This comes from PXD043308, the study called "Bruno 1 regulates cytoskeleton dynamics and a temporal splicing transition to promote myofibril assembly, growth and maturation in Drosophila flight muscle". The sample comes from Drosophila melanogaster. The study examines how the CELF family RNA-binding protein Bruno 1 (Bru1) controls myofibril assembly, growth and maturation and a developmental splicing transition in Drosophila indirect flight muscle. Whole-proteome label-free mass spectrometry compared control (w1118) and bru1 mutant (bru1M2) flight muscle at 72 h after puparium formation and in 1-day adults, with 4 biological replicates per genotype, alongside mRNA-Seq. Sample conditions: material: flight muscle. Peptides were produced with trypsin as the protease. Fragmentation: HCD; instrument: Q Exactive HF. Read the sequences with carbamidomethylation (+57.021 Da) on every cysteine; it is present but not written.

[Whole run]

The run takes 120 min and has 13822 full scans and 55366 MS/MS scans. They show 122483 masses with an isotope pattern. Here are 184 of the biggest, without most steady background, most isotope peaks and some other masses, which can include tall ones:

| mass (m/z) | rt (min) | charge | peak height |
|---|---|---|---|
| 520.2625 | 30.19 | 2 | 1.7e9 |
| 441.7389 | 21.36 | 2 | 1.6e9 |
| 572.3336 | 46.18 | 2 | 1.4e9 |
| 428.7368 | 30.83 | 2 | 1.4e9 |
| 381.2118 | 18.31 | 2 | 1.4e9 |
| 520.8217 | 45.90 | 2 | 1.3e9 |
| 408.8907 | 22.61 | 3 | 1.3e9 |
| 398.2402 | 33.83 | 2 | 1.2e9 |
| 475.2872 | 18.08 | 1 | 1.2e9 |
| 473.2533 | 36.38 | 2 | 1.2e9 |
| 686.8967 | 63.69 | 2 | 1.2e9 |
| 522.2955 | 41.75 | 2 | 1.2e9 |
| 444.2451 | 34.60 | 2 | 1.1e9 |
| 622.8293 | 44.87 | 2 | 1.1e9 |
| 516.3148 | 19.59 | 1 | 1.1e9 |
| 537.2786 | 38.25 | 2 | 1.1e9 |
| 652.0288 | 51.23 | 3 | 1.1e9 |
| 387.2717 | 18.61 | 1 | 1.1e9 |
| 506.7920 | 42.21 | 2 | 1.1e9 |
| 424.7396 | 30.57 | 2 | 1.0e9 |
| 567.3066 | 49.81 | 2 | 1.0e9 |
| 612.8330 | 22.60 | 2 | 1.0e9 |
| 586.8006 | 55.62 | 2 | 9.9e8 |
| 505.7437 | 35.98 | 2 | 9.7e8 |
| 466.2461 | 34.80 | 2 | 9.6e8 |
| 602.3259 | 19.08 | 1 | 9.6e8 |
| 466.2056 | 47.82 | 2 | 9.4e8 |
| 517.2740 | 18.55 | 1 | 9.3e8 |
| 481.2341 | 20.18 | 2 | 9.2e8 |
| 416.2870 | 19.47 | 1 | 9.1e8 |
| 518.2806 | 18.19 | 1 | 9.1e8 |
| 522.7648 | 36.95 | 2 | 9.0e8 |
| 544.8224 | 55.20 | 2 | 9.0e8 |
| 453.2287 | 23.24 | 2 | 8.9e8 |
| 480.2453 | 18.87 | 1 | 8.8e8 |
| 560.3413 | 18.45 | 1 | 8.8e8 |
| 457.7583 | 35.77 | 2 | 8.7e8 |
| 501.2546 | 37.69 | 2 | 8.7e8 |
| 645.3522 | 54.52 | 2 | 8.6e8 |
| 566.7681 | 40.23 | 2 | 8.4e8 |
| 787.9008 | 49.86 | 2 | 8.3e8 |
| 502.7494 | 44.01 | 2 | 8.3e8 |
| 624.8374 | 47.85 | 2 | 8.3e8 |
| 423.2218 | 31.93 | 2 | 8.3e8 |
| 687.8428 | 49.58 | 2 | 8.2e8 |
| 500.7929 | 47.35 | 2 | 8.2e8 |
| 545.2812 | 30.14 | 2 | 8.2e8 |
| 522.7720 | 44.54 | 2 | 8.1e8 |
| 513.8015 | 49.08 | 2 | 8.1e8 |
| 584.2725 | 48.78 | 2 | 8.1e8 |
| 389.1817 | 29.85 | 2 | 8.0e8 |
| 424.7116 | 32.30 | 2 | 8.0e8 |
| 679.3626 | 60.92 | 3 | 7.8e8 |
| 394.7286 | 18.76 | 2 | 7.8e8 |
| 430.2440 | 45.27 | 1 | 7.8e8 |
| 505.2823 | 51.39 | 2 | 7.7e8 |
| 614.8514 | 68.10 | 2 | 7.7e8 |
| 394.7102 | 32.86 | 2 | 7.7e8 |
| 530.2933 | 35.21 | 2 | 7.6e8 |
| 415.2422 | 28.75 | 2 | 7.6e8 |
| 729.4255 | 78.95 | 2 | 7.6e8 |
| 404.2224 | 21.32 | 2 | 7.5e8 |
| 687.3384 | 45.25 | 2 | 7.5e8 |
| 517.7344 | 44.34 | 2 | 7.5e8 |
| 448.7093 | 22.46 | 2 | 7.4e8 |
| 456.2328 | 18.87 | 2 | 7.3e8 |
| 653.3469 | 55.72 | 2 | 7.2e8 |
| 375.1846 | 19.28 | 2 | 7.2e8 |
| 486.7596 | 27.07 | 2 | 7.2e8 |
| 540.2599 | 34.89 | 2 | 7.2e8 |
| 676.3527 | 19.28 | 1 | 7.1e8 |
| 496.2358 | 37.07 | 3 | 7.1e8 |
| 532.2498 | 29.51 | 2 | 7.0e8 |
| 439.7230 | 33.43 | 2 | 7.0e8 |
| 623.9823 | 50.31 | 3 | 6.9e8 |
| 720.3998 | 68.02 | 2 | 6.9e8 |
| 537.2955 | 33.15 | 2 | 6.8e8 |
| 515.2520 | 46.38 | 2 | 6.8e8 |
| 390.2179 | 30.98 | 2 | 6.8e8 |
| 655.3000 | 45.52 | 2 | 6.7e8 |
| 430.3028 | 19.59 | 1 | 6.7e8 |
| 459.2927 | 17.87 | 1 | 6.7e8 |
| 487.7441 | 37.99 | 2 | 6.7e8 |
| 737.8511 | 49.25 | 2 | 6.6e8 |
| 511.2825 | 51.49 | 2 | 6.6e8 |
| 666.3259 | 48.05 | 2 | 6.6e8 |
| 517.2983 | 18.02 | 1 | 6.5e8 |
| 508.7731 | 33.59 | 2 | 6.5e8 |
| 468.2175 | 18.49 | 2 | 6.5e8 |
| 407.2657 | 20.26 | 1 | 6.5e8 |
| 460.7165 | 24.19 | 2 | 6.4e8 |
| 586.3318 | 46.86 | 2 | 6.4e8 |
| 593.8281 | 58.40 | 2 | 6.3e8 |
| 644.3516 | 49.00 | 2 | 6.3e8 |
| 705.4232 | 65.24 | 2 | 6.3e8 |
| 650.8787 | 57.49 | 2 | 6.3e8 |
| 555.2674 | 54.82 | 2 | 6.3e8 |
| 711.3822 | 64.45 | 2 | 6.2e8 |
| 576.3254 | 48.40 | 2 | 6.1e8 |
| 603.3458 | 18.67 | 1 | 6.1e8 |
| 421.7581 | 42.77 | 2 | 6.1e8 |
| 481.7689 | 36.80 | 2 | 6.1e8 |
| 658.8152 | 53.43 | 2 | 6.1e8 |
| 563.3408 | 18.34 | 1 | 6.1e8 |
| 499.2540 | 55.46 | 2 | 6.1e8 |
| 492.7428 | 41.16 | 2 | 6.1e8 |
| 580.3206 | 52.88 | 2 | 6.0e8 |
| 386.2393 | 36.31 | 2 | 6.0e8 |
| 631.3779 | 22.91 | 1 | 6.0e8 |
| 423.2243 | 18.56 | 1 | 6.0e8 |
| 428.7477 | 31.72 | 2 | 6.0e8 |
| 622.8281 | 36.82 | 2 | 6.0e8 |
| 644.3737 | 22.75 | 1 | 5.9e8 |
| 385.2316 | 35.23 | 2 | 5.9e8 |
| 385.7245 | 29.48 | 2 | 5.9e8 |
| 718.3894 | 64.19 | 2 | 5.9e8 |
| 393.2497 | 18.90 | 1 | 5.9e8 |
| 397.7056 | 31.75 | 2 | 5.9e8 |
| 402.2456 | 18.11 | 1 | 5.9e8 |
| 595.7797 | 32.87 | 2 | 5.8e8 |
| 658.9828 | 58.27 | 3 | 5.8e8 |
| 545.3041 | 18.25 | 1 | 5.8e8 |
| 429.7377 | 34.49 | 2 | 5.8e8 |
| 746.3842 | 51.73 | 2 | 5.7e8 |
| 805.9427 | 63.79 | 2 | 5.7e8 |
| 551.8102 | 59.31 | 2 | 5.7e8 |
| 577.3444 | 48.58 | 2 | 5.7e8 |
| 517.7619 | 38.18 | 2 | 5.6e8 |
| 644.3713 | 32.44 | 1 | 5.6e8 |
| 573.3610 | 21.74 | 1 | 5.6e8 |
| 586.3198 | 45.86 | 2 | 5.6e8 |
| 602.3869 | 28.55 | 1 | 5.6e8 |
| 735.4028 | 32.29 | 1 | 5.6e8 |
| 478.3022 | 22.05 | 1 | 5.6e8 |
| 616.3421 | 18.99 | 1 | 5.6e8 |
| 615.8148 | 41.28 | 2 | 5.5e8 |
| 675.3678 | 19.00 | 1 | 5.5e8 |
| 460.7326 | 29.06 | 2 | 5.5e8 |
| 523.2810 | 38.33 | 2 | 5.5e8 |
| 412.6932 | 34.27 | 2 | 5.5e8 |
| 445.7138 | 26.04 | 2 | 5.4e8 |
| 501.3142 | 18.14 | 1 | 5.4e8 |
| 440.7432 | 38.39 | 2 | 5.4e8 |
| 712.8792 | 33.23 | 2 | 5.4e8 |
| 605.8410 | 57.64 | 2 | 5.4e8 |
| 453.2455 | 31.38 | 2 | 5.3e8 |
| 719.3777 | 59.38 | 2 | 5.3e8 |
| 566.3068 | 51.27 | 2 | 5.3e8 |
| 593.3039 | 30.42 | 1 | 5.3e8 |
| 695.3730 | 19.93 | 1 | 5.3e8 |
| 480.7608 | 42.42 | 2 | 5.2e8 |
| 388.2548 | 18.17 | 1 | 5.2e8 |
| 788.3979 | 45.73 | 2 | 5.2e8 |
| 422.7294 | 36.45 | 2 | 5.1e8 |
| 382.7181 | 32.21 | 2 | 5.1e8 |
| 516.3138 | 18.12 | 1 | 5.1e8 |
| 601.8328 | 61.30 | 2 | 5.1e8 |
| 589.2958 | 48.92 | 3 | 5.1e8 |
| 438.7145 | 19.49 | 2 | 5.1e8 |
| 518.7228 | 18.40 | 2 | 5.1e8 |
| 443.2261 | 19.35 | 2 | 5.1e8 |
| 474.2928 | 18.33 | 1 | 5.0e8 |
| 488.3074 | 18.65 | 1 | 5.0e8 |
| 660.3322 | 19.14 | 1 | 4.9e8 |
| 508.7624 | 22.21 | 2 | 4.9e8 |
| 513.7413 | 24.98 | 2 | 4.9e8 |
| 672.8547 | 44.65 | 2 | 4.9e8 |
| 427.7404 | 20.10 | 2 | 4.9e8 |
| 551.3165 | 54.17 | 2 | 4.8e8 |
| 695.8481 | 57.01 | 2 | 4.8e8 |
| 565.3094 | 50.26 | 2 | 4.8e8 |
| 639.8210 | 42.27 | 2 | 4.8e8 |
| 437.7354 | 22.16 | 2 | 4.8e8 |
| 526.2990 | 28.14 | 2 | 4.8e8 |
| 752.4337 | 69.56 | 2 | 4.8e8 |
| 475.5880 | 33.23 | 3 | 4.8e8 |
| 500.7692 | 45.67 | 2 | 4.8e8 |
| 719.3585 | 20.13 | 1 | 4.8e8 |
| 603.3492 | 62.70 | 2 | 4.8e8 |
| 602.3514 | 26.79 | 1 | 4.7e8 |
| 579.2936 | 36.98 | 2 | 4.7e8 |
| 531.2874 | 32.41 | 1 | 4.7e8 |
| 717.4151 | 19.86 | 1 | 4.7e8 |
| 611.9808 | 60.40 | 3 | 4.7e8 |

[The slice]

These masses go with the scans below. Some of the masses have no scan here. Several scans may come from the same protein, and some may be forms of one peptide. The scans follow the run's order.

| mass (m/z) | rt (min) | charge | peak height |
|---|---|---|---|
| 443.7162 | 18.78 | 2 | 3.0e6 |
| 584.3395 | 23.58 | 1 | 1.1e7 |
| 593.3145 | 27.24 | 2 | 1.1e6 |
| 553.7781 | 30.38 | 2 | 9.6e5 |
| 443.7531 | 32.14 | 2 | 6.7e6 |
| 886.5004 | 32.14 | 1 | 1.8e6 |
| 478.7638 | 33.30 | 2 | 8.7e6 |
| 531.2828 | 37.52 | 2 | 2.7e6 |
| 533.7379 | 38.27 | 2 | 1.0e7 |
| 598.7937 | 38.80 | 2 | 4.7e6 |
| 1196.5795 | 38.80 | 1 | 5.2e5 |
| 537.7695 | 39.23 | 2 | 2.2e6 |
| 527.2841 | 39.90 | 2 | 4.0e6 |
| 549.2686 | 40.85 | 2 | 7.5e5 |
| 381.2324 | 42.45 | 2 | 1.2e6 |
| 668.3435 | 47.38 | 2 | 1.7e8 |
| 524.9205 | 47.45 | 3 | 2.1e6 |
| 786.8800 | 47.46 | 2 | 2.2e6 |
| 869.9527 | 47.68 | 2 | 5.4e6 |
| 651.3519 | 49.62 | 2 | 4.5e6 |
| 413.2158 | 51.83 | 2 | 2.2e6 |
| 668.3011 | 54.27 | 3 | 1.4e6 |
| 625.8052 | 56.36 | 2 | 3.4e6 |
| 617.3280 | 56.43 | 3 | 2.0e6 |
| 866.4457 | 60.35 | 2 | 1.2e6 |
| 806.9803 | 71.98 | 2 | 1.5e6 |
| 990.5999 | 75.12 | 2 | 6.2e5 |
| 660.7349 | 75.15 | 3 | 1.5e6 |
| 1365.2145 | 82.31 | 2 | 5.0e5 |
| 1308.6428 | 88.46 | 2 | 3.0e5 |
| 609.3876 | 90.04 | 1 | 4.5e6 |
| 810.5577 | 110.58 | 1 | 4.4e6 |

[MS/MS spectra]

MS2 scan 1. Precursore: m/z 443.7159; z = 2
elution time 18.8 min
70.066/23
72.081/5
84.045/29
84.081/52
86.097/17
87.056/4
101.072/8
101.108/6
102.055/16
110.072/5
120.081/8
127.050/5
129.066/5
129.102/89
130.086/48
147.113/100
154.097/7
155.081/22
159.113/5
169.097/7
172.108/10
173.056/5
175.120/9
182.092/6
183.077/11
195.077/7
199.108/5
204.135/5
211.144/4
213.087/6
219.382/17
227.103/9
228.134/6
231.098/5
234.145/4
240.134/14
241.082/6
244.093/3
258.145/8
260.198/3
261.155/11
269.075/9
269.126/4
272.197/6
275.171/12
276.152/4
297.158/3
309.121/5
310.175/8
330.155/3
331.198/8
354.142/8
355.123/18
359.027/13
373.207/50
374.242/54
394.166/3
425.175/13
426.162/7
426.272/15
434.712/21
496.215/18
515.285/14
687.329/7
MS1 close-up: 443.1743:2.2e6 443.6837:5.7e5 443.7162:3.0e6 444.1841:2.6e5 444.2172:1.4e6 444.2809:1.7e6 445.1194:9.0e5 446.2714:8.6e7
Ranking:
- QAGDAAPEK [firm]
From: Thioredoxin-related transmembrane protein 1 (Dmel\CG5554, A0A0B4LHC9)
Explained peaks: P immonium at 70.066; E-H2O immonium at 84.045; K-NH3 immonium at 84.081; a1 at 101.072; K immonium at 101.108; E immonium at 102.055; int AG at 129.066; y1-H2O at 129.102; y1-NH3 at 130.086; y1 at 147.113; int AP at 169.097; a2 at 172.108; int GD at 173.056; b2-H2O at 182.092; b2-NH3 at 183.077; int PE-CO at 199.108; int PE at 227.103; int AAP at 240.134; int AGD at 244.093; y5^2 at 258.145; y2 at 276.152; b4-H2O at 354.142; b4-NH3 at 355.123; y3 at 373.207; b5-H2O at 425.175; b5-NH3 at 426.162; p-H2O^2 at 434.712; b6-H2O at 496.215; y5 at 515.285; y7 at 687.329

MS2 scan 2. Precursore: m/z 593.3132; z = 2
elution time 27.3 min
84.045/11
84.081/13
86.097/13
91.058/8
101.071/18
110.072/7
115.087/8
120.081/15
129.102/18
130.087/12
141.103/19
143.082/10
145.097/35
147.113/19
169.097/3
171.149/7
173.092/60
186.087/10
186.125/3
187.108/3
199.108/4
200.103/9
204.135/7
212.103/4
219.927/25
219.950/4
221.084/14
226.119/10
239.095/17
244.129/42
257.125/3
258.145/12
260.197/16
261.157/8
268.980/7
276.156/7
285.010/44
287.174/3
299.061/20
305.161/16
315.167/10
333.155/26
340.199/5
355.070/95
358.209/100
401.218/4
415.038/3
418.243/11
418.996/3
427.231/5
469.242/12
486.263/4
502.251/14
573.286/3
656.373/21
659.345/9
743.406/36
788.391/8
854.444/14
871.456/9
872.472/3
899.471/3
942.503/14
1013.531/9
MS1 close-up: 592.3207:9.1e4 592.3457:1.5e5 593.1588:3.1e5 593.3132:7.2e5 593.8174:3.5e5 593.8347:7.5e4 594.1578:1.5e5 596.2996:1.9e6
Ranking:
- TAAAQSGLQPGGK [firm]
From: Thioredoxin-related transmembrane protein 1 (Dmel\CG5554, A0A0B4LHC9)
Explained peaks: Q-NH3 immonium at 84.045; K-NH3 immonium at 84.081; L/I immonium at 86.097; Q immonium at 101.071; int AA-CO at 115.087; y1-H2O at 129.102; y1-NH3 at 130.087; int AA at 143.082; a2 at 145.097; y1 at 147.113; b2 at 173.092; y2-H2O at 186.125; y2-NH3 at 187.108; int AQ at 200.103; y2 at 204.135; int PGG at 212.103; b3-H2O at 226.119; b3 at 244.129; int SGL at 258.145; y3 at 261.157; a4 at 287.174; b4 at 315.167; y4-H2O at 340.199; y4 at 358.209; y9-H2O^2 at 427.231; y5-NH3 at 469.242; y5 at 486.263; y7 at 656.373; y8 at 743.406; y9-NH3 at 854.444; y9 at 871.456; y10 at 942.503; y11 at 1013.531

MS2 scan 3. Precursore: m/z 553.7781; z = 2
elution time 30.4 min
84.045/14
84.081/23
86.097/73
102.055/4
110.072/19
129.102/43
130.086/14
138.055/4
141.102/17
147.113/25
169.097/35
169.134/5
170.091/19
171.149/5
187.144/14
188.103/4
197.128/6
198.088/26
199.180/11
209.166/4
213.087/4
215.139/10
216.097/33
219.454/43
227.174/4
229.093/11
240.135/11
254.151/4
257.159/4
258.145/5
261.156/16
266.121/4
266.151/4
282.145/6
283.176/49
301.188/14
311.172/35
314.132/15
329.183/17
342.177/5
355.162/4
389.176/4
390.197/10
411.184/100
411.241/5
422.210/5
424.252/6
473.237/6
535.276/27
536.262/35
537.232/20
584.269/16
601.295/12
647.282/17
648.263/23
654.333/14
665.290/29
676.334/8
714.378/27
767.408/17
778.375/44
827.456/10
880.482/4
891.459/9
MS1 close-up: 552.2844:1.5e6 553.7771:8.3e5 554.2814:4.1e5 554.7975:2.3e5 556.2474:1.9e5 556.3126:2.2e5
Ranking:
- GGTLIQM[Oxidation]ENK [firm]
From: UTP--glucose-1-phosphate uridylyltransferase (Ugp, Q9VSW2)
Explained peaks: E-H2O immonium at 84.045; K-NH3 immonium at 84.081; L/I immonium at 86.097; E immonium at 102.055; y1-H2O at 129.102; y1-NH3 at 130.086; y1 at 147.113; a3 at 188.103; b3-H2O at 198.088; b3 at 216.097; y2 at 261.156; a4 at 301.188; b4-H2O at 311.172; b4 at 329.183; y3 at 390.197; b5-H2O at 424.252; y4-CH4SO at 473.237; y4 at 537.232; y5-CH4SO at 601.295; y5-H2O at 647.282; y5-NH3 at 648.263; y5 at 665.290; y6-CH4SO at 714.378; y6 at 778.375; y7-CH4SO at 827.456; y7 at 891.459

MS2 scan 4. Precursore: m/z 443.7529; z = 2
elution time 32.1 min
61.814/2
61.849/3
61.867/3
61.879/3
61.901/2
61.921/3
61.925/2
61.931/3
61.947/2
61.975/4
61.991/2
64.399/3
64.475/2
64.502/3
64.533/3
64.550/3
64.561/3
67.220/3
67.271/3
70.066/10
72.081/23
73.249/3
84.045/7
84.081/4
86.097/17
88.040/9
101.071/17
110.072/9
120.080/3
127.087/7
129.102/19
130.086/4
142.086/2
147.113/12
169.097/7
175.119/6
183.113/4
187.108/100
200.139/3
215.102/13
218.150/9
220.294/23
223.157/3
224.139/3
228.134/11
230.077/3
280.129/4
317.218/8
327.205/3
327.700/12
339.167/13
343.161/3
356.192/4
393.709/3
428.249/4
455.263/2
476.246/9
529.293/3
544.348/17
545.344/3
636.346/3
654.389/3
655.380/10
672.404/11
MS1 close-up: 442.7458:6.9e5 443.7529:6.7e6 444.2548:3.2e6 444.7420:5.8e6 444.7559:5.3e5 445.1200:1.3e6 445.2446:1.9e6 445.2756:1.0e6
Ranking:
- DVQVQVAK [firm]
From: Thioredoxin-related transmembrane protein 1 (Dmel\CG5554, A0A0B4LHC9)
Explained peaks: V immonium at 72.081; Q-NH3 immonium at 84.045; K-NH3 immonium at 84.081; a1 at 88.040; Q immonium at 101.071; y1-H2O at 129.102; y1-NH3 at 130.086; y1 at 147.113; a2 at 187.108; y2-H2O at 200.139; b2 at 215.102; y2 at 218.150; int VQ at 228.134; y3 at 317.218; b3 at 343.161; int QVQ at 356.192; y4-NH3 at 428.249; int VQVQ at 455.263; y5 at 544.348; y6-NH3 at 655.380; y6 at 672.404

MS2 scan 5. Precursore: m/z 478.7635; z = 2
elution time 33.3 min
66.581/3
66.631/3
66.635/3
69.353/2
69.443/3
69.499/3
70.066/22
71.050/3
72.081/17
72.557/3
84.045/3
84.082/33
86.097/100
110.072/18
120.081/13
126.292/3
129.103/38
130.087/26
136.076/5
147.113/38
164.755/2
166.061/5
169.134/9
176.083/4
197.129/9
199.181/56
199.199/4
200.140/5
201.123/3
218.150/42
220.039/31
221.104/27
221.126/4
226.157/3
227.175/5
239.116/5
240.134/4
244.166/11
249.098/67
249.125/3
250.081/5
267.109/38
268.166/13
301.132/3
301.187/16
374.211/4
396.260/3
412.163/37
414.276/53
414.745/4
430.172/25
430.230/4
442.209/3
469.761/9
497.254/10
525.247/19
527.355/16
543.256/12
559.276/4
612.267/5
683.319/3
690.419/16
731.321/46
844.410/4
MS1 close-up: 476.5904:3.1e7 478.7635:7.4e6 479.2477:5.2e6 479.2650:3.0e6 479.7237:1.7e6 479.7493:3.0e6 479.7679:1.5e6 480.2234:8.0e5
Ranking:
- EHYLPVAK [firm]
From: UTP--glucose-1-phosphate uridylyltransferase (Ugp, Q9VSW2)
Explained peaks: P immonium at 70.066; V immonium at 72.081; E-H2O immonium at 84.045; K-NH3 immonium at 84.082; L/I immonium at 86.097; H immonium at 110.072; y1-H2O at 129.103; y1-NH3 at 130.087; Y immonium at 136.076; y1 at 147.113; int PV-CO at 169.134; int PV at 197.129; y2-H2O at 200.140; y2-NH3 at 201.123; y2 at 218.150; a2 at 239.116; b2-H2O at 249.098; b2 at 267.109; int PVA at 268.166; int HY at 301.132; int YLP at 374.211; y4-H2O at 396.260; b3-H2O at 412.163; y4 at 414.276; b3 at 430.172; p-H2O^2 at 469.761; b4-H2O at 525.247; y5 at 527.355; b4 at 543.256; y6 at 690.419

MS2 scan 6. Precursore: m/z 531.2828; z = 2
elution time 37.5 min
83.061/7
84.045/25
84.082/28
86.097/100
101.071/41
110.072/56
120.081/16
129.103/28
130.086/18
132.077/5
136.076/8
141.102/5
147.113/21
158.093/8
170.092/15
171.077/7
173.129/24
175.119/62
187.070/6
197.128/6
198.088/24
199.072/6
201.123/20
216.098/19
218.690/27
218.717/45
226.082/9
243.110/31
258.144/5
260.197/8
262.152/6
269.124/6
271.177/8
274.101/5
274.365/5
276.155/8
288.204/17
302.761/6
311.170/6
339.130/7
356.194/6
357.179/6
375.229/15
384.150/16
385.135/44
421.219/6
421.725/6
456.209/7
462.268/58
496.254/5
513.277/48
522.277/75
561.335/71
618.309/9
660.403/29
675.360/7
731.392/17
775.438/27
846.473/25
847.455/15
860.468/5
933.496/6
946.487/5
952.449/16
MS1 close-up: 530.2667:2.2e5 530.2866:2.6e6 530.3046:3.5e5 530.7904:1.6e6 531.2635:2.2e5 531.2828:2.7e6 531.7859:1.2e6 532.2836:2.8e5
Ranking:
- QSADVVSISR [firm]
From: Myomesin and myosin binding protein (MnM, Q9VZT8)
Explained peaks: Q-NH3 immonium at 84.045; L/I immonium at 86.097; a1 at 101.071; y1-NH3 at 158.093; int SI-CO at 173.129; y1 at 175.119; int AD at 187.070; b2-H2O at 198.088; b2-NH3 at 199.072; int SI at 201.123; b2 at 216.098; y2 at 262.152; b3-H2O at 269.124; y3 at 375.229; b4-H2O at 384.150; b4-NH3 at 385.135; y4 at 462.268; p-H2O^2 at 522.277; y5 at 561.335; y6 at 660.403; y7 at 775.438; y8 at 846.473; y9 at 933.496

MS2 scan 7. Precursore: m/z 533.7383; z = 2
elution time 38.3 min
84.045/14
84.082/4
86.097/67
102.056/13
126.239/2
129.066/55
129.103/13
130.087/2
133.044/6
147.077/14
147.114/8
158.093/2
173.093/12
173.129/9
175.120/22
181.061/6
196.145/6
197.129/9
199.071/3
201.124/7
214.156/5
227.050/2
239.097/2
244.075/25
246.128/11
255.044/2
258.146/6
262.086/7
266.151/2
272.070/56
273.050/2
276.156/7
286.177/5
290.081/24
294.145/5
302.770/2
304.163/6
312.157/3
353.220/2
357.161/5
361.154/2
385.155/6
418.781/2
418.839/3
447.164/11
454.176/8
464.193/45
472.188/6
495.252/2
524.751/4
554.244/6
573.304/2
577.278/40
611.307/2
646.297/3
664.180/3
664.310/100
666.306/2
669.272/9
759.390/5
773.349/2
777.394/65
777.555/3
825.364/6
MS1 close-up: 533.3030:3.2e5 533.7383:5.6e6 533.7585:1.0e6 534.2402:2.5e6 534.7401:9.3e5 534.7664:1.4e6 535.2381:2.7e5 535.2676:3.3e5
Ranking:
- ECLSICER [firm]
From: Large ribosomal subunit protein bL21m (mRpL21, Q9VVX4)
Explained peaks: E-H2O immonium at 84.045; L/I immonium at 86.097; a1 at 102.056; C(cam) immonium at 133.044; y1-NH3 at 158.093; int LS-CO at 173.129; y1 at 175.120; int LS at 201.124; a2 at 262.086; b2-H2O at 272.070; b2 at 290.081; y2 at 304.163; int CLS at 361.154; b3-H2O at 385.155; y3-NH3 at 447.164; y3 at 464.193; b4-H2O at 472.188; y4 at 577.278; y5-H2O at 646.297; y5 at 664.310; y6-H2O at 759.390; y6 at 777.394

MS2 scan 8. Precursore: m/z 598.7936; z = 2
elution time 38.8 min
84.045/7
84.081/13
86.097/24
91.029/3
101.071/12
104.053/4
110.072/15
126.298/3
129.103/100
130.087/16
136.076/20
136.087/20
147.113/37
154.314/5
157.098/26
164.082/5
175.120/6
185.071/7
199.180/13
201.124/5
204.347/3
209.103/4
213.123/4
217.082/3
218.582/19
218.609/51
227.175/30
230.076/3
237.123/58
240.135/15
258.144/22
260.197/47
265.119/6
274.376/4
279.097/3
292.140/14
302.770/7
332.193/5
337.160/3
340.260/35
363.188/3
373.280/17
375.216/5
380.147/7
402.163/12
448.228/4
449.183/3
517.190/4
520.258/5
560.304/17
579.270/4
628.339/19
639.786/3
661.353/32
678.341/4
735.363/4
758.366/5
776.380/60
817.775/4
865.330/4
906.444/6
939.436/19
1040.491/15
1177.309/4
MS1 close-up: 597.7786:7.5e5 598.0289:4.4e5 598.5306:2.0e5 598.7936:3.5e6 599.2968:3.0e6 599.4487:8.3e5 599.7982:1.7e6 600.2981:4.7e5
Ranking:
- GVTYDTGGADIK [firm]
From: Dipeptidase B, isoform A (Dip-B, Q9VFQ9)
Explained peaks: K-NH3 immonium at 84.081; L/I immonium at 86.097; a2 at 129.103; y1-NH3 at 130.087; Y immonium at 136.076; y1 at 147.113; b2 at 157.098; int VT at 201.124; int DT at 217.082; int TY-CO at 237.123; b3-H2O at 240.135; b3 at 258.144; y2 at 260.197; int TY at 265.119; int YD at 279.097; int TYD at 380.147; y6 at 560.304; y7 at 661.353; y8-H2O at 758.366; y8 at 776.380; y9 at 939.436; y10 at 1040.491

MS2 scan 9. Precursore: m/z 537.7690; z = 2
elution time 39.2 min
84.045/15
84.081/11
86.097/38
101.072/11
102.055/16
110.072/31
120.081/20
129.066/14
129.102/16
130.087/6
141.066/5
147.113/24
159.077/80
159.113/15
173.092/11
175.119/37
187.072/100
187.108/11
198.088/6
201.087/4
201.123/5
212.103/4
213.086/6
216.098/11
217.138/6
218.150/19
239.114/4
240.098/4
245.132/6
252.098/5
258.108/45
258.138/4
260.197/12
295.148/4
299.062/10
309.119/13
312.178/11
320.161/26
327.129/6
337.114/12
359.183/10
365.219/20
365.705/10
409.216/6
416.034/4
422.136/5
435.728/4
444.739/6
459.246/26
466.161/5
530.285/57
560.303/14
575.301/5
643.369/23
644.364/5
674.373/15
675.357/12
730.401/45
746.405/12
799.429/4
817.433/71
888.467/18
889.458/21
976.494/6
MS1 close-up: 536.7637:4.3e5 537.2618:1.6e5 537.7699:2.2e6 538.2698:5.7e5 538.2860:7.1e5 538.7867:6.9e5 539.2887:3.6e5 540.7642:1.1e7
Ranking:
- DAASSLAFHR [firm]
From: Myomesin and myosin binding protein (MnM, Q9VZT8)
Explained peaks: L/I immonium at 86.097; H immonium at 110.072; F immonium at 120.081; a2 at 159.077; y1 at 175.119; b2 at 187.072; int SL at 201.123; b3-H2O at 240.098; b3 at 258.108; y2-NH3 at 295.148; y2 at 312.178; b4-H2O at 327.129; y6^2 at 365.705; y7^2 at 409.216; y8-H2O^2 at 435.728; y8^2 at 444.739; y3 at 459.246; y4 at 530.285; y5 at 643.369; y6 at 730.401; y7-H2O at 799.429; y7 at 817.433; y8 at 888.467
Looks chimeric with: VSSQVDAEIK (2+, m/z 538.29): y1 at 147.113; b2 at 187.108; y2 at 260.197; y5 at 575.301; y6 at 674.373; y8 at 889.458; y9 at 976.494

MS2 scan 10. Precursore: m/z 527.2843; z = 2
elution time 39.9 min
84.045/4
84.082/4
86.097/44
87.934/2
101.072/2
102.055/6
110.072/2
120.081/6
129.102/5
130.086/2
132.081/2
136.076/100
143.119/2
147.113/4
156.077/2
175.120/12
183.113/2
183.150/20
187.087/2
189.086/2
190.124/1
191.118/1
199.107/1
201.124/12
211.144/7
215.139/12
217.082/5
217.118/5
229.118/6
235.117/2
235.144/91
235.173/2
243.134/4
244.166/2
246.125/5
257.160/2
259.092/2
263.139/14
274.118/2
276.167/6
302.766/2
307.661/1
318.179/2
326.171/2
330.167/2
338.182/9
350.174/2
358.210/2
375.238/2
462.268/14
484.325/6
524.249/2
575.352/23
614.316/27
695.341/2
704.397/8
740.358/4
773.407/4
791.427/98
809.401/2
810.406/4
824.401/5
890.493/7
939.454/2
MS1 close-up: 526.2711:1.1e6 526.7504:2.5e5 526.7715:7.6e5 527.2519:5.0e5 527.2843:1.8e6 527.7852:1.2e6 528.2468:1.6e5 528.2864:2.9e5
Ranking:
- YVSELSTVR [firm]
From: GH27383p (CG8861, Q7K326)
Explained peaks: E-H2O immonium at 84.045; L/I immonium at 86.097; E immonium at 102.055; Y immonium at 136.076; y1 at 175.120; int LS-H2O at 183.113; int ST at 189.086; int LS at 201.124; int EL-CO at 215.139; int SE at 217.082; a2 at 235.144; int EL at 243.134; y2-NH3 at 257.160; b2 at 263.139; int SEL at 330.167; b3 at 350.174; y3-NH3 at 358.210; y3 at 375.238; y4 at 462.268; y5 at 575.352; y6 at 704.397; y7-H2O at 773.407; y7 at 791.427; y8 at 890.493

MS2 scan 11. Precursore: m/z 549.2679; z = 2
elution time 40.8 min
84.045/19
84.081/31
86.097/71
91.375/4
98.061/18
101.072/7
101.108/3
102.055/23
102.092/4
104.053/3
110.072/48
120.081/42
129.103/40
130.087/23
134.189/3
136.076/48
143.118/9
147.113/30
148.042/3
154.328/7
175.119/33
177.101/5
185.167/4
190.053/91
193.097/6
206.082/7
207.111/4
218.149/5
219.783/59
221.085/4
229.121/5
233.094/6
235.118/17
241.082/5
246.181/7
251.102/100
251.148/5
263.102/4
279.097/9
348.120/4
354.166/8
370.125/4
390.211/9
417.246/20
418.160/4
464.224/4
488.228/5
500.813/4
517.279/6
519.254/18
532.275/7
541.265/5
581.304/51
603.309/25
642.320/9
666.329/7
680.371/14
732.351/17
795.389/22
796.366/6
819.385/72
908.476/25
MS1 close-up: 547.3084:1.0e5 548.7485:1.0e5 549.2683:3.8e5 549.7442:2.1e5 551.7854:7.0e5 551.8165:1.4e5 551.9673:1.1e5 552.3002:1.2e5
Ranking:
- [Acetyl]-M[Oxidation]LDVPHEAK [firm]
From: UTP--glucose-1-phosphate uridylyltransferase (Ugp, Q9VSW2)
Explained peaks: E-H2O immonium at 84.045; K-NH3 immonium at 84.081; L/I immonium at 86.097; K immonium at 101.108; E immonium at 102.055; M immonium at 104.053; H immonium at 110.072; y1-H2O at 129.103; y1-NH3 at 130.087; y1 at 147.113; b1 at 190.053; y2 at 218.149; b3-CH4SO at 354.166; b3 at 418.160; y5 at 581.304; y6 at 680.371; y7 at 795.389; y8 at 908.476
Looks chimeric with: DYSEADLER (2+, m/z 549.24): y1 at 175.119; b2 at 279.097; y3 at 417.246; y4 at 532.275; y5 at 603.309; y6 at 732.351; y7 at 819.385

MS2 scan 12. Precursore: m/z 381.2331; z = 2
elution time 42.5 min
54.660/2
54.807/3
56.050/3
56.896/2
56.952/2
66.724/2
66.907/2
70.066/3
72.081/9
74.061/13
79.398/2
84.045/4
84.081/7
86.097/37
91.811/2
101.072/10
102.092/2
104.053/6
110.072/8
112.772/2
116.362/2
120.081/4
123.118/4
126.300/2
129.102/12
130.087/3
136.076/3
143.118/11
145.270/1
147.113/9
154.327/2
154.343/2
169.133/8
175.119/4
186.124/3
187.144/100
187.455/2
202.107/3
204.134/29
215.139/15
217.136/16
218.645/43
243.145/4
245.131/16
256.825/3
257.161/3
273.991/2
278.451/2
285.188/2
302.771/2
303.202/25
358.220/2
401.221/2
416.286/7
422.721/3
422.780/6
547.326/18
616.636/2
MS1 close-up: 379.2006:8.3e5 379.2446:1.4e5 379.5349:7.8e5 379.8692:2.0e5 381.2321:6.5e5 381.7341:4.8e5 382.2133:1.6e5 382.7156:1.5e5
Ranking:
- TLMLVGK [firm]
From: Dipeptidase B, isoform A (Dip-B, Q9VFQ9)
Explained peaks: V immonium at 72.081; a1 at 74.061; K-NH3 immonium at 84.081; L/I immonium at 86.097; M immonium at 104.053; y1-H2O at 129.102; y1-NH3 at 130.087; y1 at 147.113; y2-H2O at 186.124; a2 at 187.144; y2 at 204.134; b2 at 215.139; int LM-CO at 217.136; int LM at 245.131; y3 at 303.202; int MLVG at 401.221; y4 at 416.286; y5 at 547.326

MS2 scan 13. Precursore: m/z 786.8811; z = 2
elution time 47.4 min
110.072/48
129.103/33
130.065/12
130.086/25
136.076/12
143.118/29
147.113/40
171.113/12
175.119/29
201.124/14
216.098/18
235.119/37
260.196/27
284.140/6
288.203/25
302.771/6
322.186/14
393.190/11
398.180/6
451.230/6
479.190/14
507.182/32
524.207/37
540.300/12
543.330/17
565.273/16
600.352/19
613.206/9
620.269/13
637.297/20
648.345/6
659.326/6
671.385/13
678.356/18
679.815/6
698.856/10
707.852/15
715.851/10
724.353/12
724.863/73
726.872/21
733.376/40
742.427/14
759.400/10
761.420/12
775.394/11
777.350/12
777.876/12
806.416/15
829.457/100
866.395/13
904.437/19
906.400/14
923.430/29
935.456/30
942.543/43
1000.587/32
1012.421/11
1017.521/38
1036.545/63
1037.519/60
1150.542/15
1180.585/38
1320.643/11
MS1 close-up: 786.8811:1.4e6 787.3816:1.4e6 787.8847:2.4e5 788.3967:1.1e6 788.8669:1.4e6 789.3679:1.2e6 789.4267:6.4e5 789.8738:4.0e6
Ranking:
- SAPHYIETAADEIR [good]
From: non-specific serine/threonine protein kinase (Srpk79D, M9NGC6)
Explained peaks: H immonium at 110.072; Y immonium at 136.076; y1 at 175.119; y2 at 288.203; b4 at 393.190; y11^2 at 659.326; y12^2 at 707.852; y7 at 775.394; p-H2O^2 at 777.876; y8 at 904.437; y9 at 1017.521; y10 at 1180.585

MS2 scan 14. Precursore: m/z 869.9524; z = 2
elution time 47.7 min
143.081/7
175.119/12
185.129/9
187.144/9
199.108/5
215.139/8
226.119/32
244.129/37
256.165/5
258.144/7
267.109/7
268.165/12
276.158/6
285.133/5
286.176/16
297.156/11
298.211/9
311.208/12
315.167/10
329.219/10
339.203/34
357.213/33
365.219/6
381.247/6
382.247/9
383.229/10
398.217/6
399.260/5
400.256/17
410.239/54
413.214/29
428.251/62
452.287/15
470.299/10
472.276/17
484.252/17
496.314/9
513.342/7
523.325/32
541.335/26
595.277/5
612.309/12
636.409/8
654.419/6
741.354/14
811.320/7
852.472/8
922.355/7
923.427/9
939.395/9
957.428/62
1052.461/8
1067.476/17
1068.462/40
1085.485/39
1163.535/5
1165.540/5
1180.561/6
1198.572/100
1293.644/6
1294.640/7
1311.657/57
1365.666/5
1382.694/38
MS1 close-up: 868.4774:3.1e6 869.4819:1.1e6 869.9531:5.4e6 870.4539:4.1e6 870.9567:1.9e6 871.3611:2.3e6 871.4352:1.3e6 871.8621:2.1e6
Ranking:
- AATLAILQSEEQAHEK [firm]
From: Myomesin and myosin binding protein (MnM, Q9VZT8)
Explained peaks: b2 at 143.081; int LA at 185.129; int TL-CO at 187.144; int TL at 215.139; b3-H2O at 226.119; b3 at 244.129; y2-H2O at 258.144; int HE at 267.109; int ATL-H2O at 268.165; y2 at 276.158; int ATL at 286.176; int LAI at 298.211; a4 at 329.219; b4-H2O at 339.203; b4 at 357.213; int TLAI at 399.260; a5 at 400.256; b5-H2O at 410.239; y3 at 413.214; b5 at 428.251; y4 at 484.252; a6 at 513.342; b6-H2O at 523.325; b6 at 541.335; y5 at 612.309; b7-H2O at 636.409; b7 at 654.419; y6 at 741.354; y8 at 957.428; y9-H2O at 1067.476; y9-NH3 at 1068.462; y9 at 1085.485; y10-H2O at 1180.561; y10 at 1198.572; y11-H2O at 1293.644; y11-NH3 at 1294.640; y11 at 1311.657; y12-NH3 at 1365.666; y12 at 1382.694

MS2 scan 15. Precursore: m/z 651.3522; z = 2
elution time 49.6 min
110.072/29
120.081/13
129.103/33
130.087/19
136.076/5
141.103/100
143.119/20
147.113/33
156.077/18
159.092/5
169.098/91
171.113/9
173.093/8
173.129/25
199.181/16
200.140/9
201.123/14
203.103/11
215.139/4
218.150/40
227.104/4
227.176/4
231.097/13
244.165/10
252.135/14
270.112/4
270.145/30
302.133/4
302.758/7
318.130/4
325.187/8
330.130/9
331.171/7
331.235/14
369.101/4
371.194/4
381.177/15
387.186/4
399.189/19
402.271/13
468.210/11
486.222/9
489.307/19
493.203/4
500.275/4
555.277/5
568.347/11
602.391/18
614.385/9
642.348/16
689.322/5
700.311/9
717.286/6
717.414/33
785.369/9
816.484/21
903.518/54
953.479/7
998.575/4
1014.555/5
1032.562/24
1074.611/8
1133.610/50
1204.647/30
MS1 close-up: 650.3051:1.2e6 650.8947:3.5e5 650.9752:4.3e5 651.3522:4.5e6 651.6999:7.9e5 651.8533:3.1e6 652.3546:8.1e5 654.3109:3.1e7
Ranking:
- PATESVDLSAIAK [firm]
From: Large ribosomal subunit protein bL21m (mRpL21, Q9VVX4)
Explained peaks: y1-H2O at 129.103; y1-NH3 at 130.087; a2 at 141.103; y1 at 147.113; b2 at 169.098; int AT at 173.093; y2-H2O at 200.140; y2-NH3 at 201.123; int TE-CO at 203.103; y2 at 218.150; int TE at 231.097; b3-H2O at 252.135; b3 at 270.145; int ATE at 302.133; int TES at 318.130; y3 at 331.235; a4 at 371.194; b4-H2O at 381.177; int DLSA at 387.186; b4 at 399.189; y4 at 402.271; b5-H2O at 468.210; b5 at 486.222; y5 at 489.307; y6 at 602.391; p-H2O^2 at 642.348; b7 at 700.311; y7 at 717.414; y8 at 816.484; y9 at 903.518; y10-H2O at 1014.555; y10 at 1032.562; y11 at 1133.610; y12 at 1204.647

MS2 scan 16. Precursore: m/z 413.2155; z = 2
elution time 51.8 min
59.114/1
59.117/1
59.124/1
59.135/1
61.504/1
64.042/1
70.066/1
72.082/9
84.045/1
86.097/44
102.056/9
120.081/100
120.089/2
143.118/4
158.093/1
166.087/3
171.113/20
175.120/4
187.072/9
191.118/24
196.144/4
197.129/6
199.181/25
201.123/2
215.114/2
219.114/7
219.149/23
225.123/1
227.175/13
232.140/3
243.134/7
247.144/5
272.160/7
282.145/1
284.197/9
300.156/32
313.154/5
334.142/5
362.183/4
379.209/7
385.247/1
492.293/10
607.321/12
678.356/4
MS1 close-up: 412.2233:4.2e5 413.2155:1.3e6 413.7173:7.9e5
Ranking:
- FADLFGR [firm]
From: UTP--glucose-1-phosphate uridylyltransferase (Ugp, Q9VSW2)
Explained peaks: L/I immonium at 86.097; F immonium at 120.081; y1-NH3 at 158.093; y1 at 175.120; int AD at 187.072; a2 at 191.118; y2-NH3 at 215.114; b2 at 219.114; y2 at 232.140; int ADL at 300.156; b3 at 334.142; y3-NH3 at 362.183; y3 at 379.209; y4 at 492.293; y5 at 607.321; y6 at 678.356

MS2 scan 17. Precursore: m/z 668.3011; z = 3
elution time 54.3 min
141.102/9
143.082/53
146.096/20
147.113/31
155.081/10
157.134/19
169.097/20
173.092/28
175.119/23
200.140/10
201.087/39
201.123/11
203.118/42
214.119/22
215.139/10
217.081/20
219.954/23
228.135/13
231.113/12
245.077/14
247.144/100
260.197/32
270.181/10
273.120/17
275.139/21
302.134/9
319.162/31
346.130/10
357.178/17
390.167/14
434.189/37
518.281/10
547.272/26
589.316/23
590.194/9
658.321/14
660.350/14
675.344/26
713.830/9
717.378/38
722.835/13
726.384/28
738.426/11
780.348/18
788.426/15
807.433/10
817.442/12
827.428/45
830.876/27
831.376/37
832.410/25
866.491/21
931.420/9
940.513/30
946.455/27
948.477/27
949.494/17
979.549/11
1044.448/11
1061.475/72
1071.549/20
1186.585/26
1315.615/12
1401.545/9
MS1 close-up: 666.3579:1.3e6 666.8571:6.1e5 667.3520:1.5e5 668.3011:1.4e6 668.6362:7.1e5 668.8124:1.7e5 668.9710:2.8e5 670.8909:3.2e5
Ranking:
- AAAETDEEDMLTHAEELK [firm]
From: Myomesin and myosin binding protein (MnM, Q9VZT8)
Explained peaks: b2 at 143.082; y1 at 147.113; b3 at 214.119; y2 at 260.197; int AET at 302.134; y4 at 518.281; y5 at 589.316; y11^2 at 658.321; y12-H2O^2 at 713.830; y12^2 at 722.835; y6 at 726.384; y13^2 at 780.348; y7 at 827.428; y14^2 at 830.876; y14^2 isotope at 831.376; y8 at 940.513; y9 at 1071.549; y10 at 1186.585; y11 at 1315.615

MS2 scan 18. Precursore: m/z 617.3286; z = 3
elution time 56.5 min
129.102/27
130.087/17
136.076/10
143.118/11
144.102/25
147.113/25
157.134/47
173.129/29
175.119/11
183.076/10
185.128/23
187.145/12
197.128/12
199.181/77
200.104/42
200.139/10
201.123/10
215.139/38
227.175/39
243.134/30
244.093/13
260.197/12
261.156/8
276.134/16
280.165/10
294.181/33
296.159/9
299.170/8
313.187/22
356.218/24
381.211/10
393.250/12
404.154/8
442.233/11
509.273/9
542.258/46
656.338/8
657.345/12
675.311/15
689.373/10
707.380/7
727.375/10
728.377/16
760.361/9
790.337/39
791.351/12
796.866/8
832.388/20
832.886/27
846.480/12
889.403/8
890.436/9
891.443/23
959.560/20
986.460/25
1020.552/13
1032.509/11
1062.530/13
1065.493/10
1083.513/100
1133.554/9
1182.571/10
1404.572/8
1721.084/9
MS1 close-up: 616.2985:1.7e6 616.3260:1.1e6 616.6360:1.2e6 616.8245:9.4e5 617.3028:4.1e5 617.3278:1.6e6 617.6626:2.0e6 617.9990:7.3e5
Ranking:
- LLEIAQVPPEHVDDFK [firm]
From: UTP--glucose-1-phosphate uridylyltransferase (Ugp, Q9VSW2)
Explained peaks: y1-H2O at 129.102; y1-NH3 at 130.087; y1 at 147.113; a2 at 199.181; b2 at 227.175; y2 at 294.181; int AQV at 299.170; int IAQ at 313.187; b3 at 356.218; int EIAQ at 442.233; y9^2 at 542.258; int PPEHVD at 675.311; y6 at 760.361; y7 at 889.403; y8 at 986.460; y9-H2O at 1065.493; y9 at 1083.513; y10 at 1182.571

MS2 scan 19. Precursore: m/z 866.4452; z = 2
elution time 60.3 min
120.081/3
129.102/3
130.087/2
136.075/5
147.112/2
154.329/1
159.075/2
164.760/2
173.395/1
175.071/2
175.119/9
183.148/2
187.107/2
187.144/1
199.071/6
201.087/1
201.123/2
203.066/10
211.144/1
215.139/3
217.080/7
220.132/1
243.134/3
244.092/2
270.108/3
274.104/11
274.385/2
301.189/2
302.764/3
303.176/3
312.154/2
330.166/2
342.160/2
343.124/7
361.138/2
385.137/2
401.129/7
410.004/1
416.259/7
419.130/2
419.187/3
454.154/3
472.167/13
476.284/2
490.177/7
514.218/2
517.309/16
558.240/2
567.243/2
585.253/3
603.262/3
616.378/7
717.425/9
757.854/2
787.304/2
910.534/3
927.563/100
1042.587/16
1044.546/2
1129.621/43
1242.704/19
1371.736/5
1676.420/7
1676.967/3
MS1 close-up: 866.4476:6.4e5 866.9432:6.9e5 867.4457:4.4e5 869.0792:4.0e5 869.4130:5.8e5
Ranking:
- SDASELSDPLTVTLQR [firm]
From: Myomesin and myosin binding protein (MnM, Q9VZT8)
Explained peaks: int AS at 159.075; a2 at 175.071; y1 at 175.119; int PL-CO at 183.148; int LT-CO at 187.144; int SE-H2O at 199.071; int LS at 201.123; b2 at 203.066; int PL at 211.144; int LT at 215.139; int SE at 217.080; int EL at 243.134; b3 at 274.104; y2 at 303.176; int SEL-H2O at 312.154; int SEL at 330.166; b4-H2O at 343.124; b4 at 361.138; y3 at 416.259; b5-H2O at 472.167; b5 at 490.177; y4 at 517.309; b6-H2O at 585.253; b6 at 603.262; y5 at 616.378; y6 at 717.425; b8-H2O at 787.304; y8-NH3 at 910.534; y8 at 927.563; y9 at 1042.587; y10 at 1129.621; y11 at 1242.704; y12 at 1371.736

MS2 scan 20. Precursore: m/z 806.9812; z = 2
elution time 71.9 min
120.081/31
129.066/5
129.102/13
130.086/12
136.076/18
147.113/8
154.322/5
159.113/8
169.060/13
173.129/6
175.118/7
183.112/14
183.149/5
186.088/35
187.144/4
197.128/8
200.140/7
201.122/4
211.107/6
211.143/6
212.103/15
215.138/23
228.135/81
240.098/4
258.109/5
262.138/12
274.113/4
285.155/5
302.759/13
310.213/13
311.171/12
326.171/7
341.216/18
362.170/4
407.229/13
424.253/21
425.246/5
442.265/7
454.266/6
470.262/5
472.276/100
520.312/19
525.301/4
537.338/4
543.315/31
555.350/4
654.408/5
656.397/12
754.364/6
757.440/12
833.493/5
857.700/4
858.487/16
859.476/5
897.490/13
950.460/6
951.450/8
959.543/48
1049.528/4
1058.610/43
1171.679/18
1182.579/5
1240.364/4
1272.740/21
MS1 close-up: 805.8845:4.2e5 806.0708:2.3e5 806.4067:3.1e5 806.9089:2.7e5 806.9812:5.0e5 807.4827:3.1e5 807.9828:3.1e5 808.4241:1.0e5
Ranking:
- LNLTLVTTTLAPLDK [firm]
From: Myomesin and myosin binding protein (MnM, Q9VZT8)
Explained peaks: y1-H2O at 129.102; y1-NH3 at 130.086; y1 at 147.113; int VT-CO at 173.129; int VT-H2O at 183.112; int PL-CO at 183.149; int LT-CO at 187.144; int LT-H2O at 197.128; a2 at 200.140; int VT at 201.122; b2-NH3 at 211.107; int PL at 211.143; int LT at 215.138; b2 at 228.135; y2 at 262.138; int PLD at 326.171; b3 at 341.216; b4-H2O at 424.253; b4-NH3 at 425.246; b4 at 442.265; y4-H2O at 454.266; y4 at 472.276; y5-H2O at 525.301; b5-H2O at 537.338; y5 at 543.315; b5 at 555.350; b6 at 654.408; y6 at 656.397; y7 at 757.440; y8 at 858.487; y9 at 959.543; y10 at 1058.610; y11 at 1171.679; y12 at 1272.740

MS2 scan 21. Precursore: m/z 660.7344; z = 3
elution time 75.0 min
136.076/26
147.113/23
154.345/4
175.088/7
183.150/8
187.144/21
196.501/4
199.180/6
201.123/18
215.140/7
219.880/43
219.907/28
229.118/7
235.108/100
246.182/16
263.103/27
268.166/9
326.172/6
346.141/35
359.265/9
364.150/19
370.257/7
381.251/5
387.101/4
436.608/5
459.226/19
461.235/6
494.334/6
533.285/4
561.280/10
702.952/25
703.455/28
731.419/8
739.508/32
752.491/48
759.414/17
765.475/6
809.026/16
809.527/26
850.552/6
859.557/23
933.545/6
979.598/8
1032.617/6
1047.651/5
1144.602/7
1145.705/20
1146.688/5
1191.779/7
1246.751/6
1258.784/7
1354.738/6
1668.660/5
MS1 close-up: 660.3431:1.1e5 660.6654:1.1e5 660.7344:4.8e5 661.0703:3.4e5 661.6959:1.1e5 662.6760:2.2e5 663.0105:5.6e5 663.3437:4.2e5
Ranking:
- DFTLVGRPILEPGLILVK [firm]
From: Large ribosomal subunit protein bL21m (mRpL21, Q9VVX4)
Explained peaks: y1 at 147.113; int TL-CO at 187.144; int TL at 215.140; a2 at 235.108; y2 at 246.182; b2 at 263.103; int PGL at 268.166; b3-H2O at 346.141; y3 at 359.265; b3 at 364.150; y7^2 at 370.257; int PGLI at 381.251; b4-H2O at 459.226; int PGLIL at 494.334; y13^2 at 702.952; y13^2 isotope at 703.455; y7 at 739.508; y14^2 at 752.491; y15^2 at 809.026; y15^2 isotope at 809.527; y16^2 at 859.557; y11 at 1191.779

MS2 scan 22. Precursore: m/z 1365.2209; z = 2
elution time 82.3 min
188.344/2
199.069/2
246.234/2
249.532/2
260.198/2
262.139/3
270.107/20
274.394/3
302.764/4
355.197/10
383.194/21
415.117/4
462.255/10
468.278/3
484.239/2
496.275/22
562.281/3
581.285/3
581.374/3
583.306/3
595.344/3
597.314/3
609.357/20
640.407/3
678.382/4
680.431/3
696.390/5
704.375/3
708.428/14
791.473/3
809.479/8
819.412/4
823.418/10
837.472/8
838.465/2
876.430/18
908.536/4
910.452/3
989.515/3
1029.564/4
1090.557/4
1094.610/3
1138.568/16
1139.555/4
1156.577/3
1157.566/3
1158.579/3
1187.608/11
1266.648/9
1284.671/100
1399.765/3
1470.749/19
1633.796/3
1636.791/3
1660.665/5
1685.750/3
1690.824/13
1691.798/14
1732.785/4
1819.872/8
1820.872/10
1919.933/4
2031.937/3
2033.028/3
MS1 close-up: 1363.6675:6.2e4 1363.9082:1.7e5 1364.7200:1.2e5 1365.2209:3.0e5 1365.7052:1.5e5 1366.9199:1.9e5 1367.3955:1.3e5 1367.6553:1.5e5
Ranking:
- VTPGDIILVEGYWPPTIGDEISLDK at M+2 [firm]
From: Large ribosomal subunit protein bL21m (mRpL21, Q9VVX4)
Explained peaks: y2 at 262.139; int PGD at 270.107; b4 at 355.197; int PGDI at 383.194; y4 at 462.255; int PTIGD at 484.239; int PGDII at 496.275; b6 at 583.306; int PGDIIL at 609.357; b7-H2O at 678.382; b7 at 696.390; y6 at 704.375; b8-H2O at 791.473; b8 at 809.479; y7 at 819.412; y8 at 876.430; b9 at 908.536; y16^2 at 910.452; y9 at 989.515; y10 at 1090.557; b11 at 1094.610; y11 at 1187.608; y12-H2O at 1266.648; y12 at 1284.671; y13 at 1470.749; y14 at 1633.796; y15 at 1690.824; y16 at 1819.872; y16 isotope at 1820.872

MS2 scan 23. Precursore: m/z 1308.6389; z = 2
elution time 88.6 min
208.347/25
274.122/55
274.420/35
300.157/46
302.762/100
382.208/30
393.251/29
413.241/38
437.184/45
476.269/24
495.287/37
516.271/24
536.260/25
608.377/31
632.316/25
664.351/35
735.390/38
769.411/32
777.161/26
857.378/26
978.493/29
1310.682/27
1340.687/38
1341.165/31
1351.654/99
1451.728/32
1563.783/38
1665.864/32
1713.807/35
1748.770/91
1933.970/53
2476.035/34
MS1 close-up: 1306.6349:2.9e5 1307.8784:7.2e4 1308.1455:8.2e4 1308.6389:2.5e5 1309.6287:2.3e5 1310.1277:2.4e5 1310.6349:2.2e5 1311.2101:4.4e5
Ranking: unassigned

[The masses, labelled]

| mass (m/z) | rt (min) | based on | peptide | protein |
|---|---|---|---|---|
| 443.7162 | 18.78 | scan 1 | QAGDAAPEK | Thioredoxin-related transmembrane protein 1 (A0A0B4LHC9) |
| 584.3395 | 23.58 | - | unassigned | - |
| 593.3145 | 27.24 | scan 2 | TAAAQSGLQPGGK | Thioredoxin-related transmembrane protein 1 (A0A0B4LHC9) |
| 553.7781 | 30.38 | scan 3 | GGTLIQM[Oxidation]ENK | Ugp |
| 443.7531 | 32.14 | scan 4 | DVQVQVAK | Thioredoxin-related transmembrane protein 1 (A0A0B4LHC9) |
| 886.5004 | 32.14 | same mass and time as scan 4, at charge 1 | DVQVQVAK | Thioredoxin-related transmembrane protein 1 (A0A0B4LHC9) |
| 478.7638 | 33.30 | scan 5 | EHYLPVAK | Ugp |
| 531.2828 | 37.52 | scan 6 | QSADVVSISR | MnM |
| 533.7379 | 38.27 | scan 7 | ECLSICER | mRpL21 |
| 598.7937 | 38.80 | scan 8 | GVTYDTGGADIK | Dip-B |
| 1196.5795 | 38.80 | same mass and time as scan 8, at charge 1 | GVTYDTGGADIK | Dip-B |
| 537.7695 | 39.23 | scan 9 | DAASSLAFHR | MnM |
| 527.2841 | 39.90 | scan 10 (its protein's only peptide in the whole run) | YVSELSTVR | GH27383p (Q7K326) (rests on one peptide) |
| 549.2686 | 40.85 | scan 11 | [Acetyl]-M[Oxidation]LDVPHEAK | Ugp |
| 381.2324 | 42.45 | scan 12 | TLMLVGK | Dip-B |
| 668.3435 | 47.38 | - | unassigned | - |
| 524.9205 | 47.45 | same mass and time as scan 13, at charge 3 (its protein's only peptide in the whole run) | SAPHYIETAADEIR | Srpk79D (rests on one peptide) |
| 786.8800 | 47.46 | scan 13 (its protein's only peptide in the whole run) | SAPHYIETAADEIR | Srpk79D (rests on one peptide) |
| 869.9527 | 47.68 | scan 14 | AATLAILQSEEQAHEK | MnM |
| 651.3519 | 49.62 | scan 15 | PATESVDLSAIAK | mRpL21 |
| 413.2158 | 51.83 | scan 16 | FADLFGR | Ugp |
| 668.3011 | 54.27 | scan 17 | AAAETDEEDMLTHAEELK | MnM |
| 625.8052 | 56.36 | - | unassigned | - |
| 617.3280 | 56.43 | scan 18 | LLEIAQVPPEHVDDFK | Ugp |
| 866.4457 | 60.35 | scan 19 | SDASELSDPLTVTLQR | MnM |
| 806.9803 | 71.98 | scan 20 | LNLTLVTTTLAPLDK | MnM |
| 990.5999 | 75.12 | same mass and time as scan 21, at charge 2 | DFTLVGRPILEPGLILVK | mRpL21 |
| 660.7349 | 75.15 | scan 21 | DFTLVGRPILEPGLILVK | mRpL21 |
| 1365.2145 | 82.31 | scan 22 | VTPGDIILVEGYWPPTIGDEISLDK at M+2 | mRpL21 |
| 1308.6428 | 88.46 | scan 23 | unassigned | - |
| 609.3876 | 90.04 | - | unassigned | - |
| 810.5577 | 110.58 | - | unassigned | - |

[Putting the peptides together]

- Scans 1, 2 and 4: 3 peptides of Thioredoxin-related transmembrane protein 1 (Dmel\CG5554, A0A0B4LHC9). These scans cover residues 25-37, 82-89 and 309-317 of its 330 residues.
- Scans 3, 5, 11, 16 and 18: 5 peptides of UTP--glucose-1-phosphate uridylyltransferase (Ugp, Q9VSW2). These scans cover residues 1-9, 61-67, 203-210, 296-305 and 308-323 of its 513 residues.
- Scans 6, 9, 14, 17, 19 and 20: 6 peptides of Myomesin and myosin binding protein (MnM, Q9VZT8). These scans cover residues 117-132, 535-549, 865-874, 1190-1207, 1243-1252 and 1366-1381 of its 1443 residues.
- Scans 7, 15, 21 and 22: 4 peptides of Large ribosomal subunit protein bL21m (mRpL21, Q9VVX4). These scans cover residues 41-53, 58-65, 91-115 and 123-140 of its 201 residues.
- Scans 8 and 12: 2 peptides of Dipeptidase B, isoform A (Dip-B, Q9VFQ9). These scans cover residues 250-268 of its 508 residues.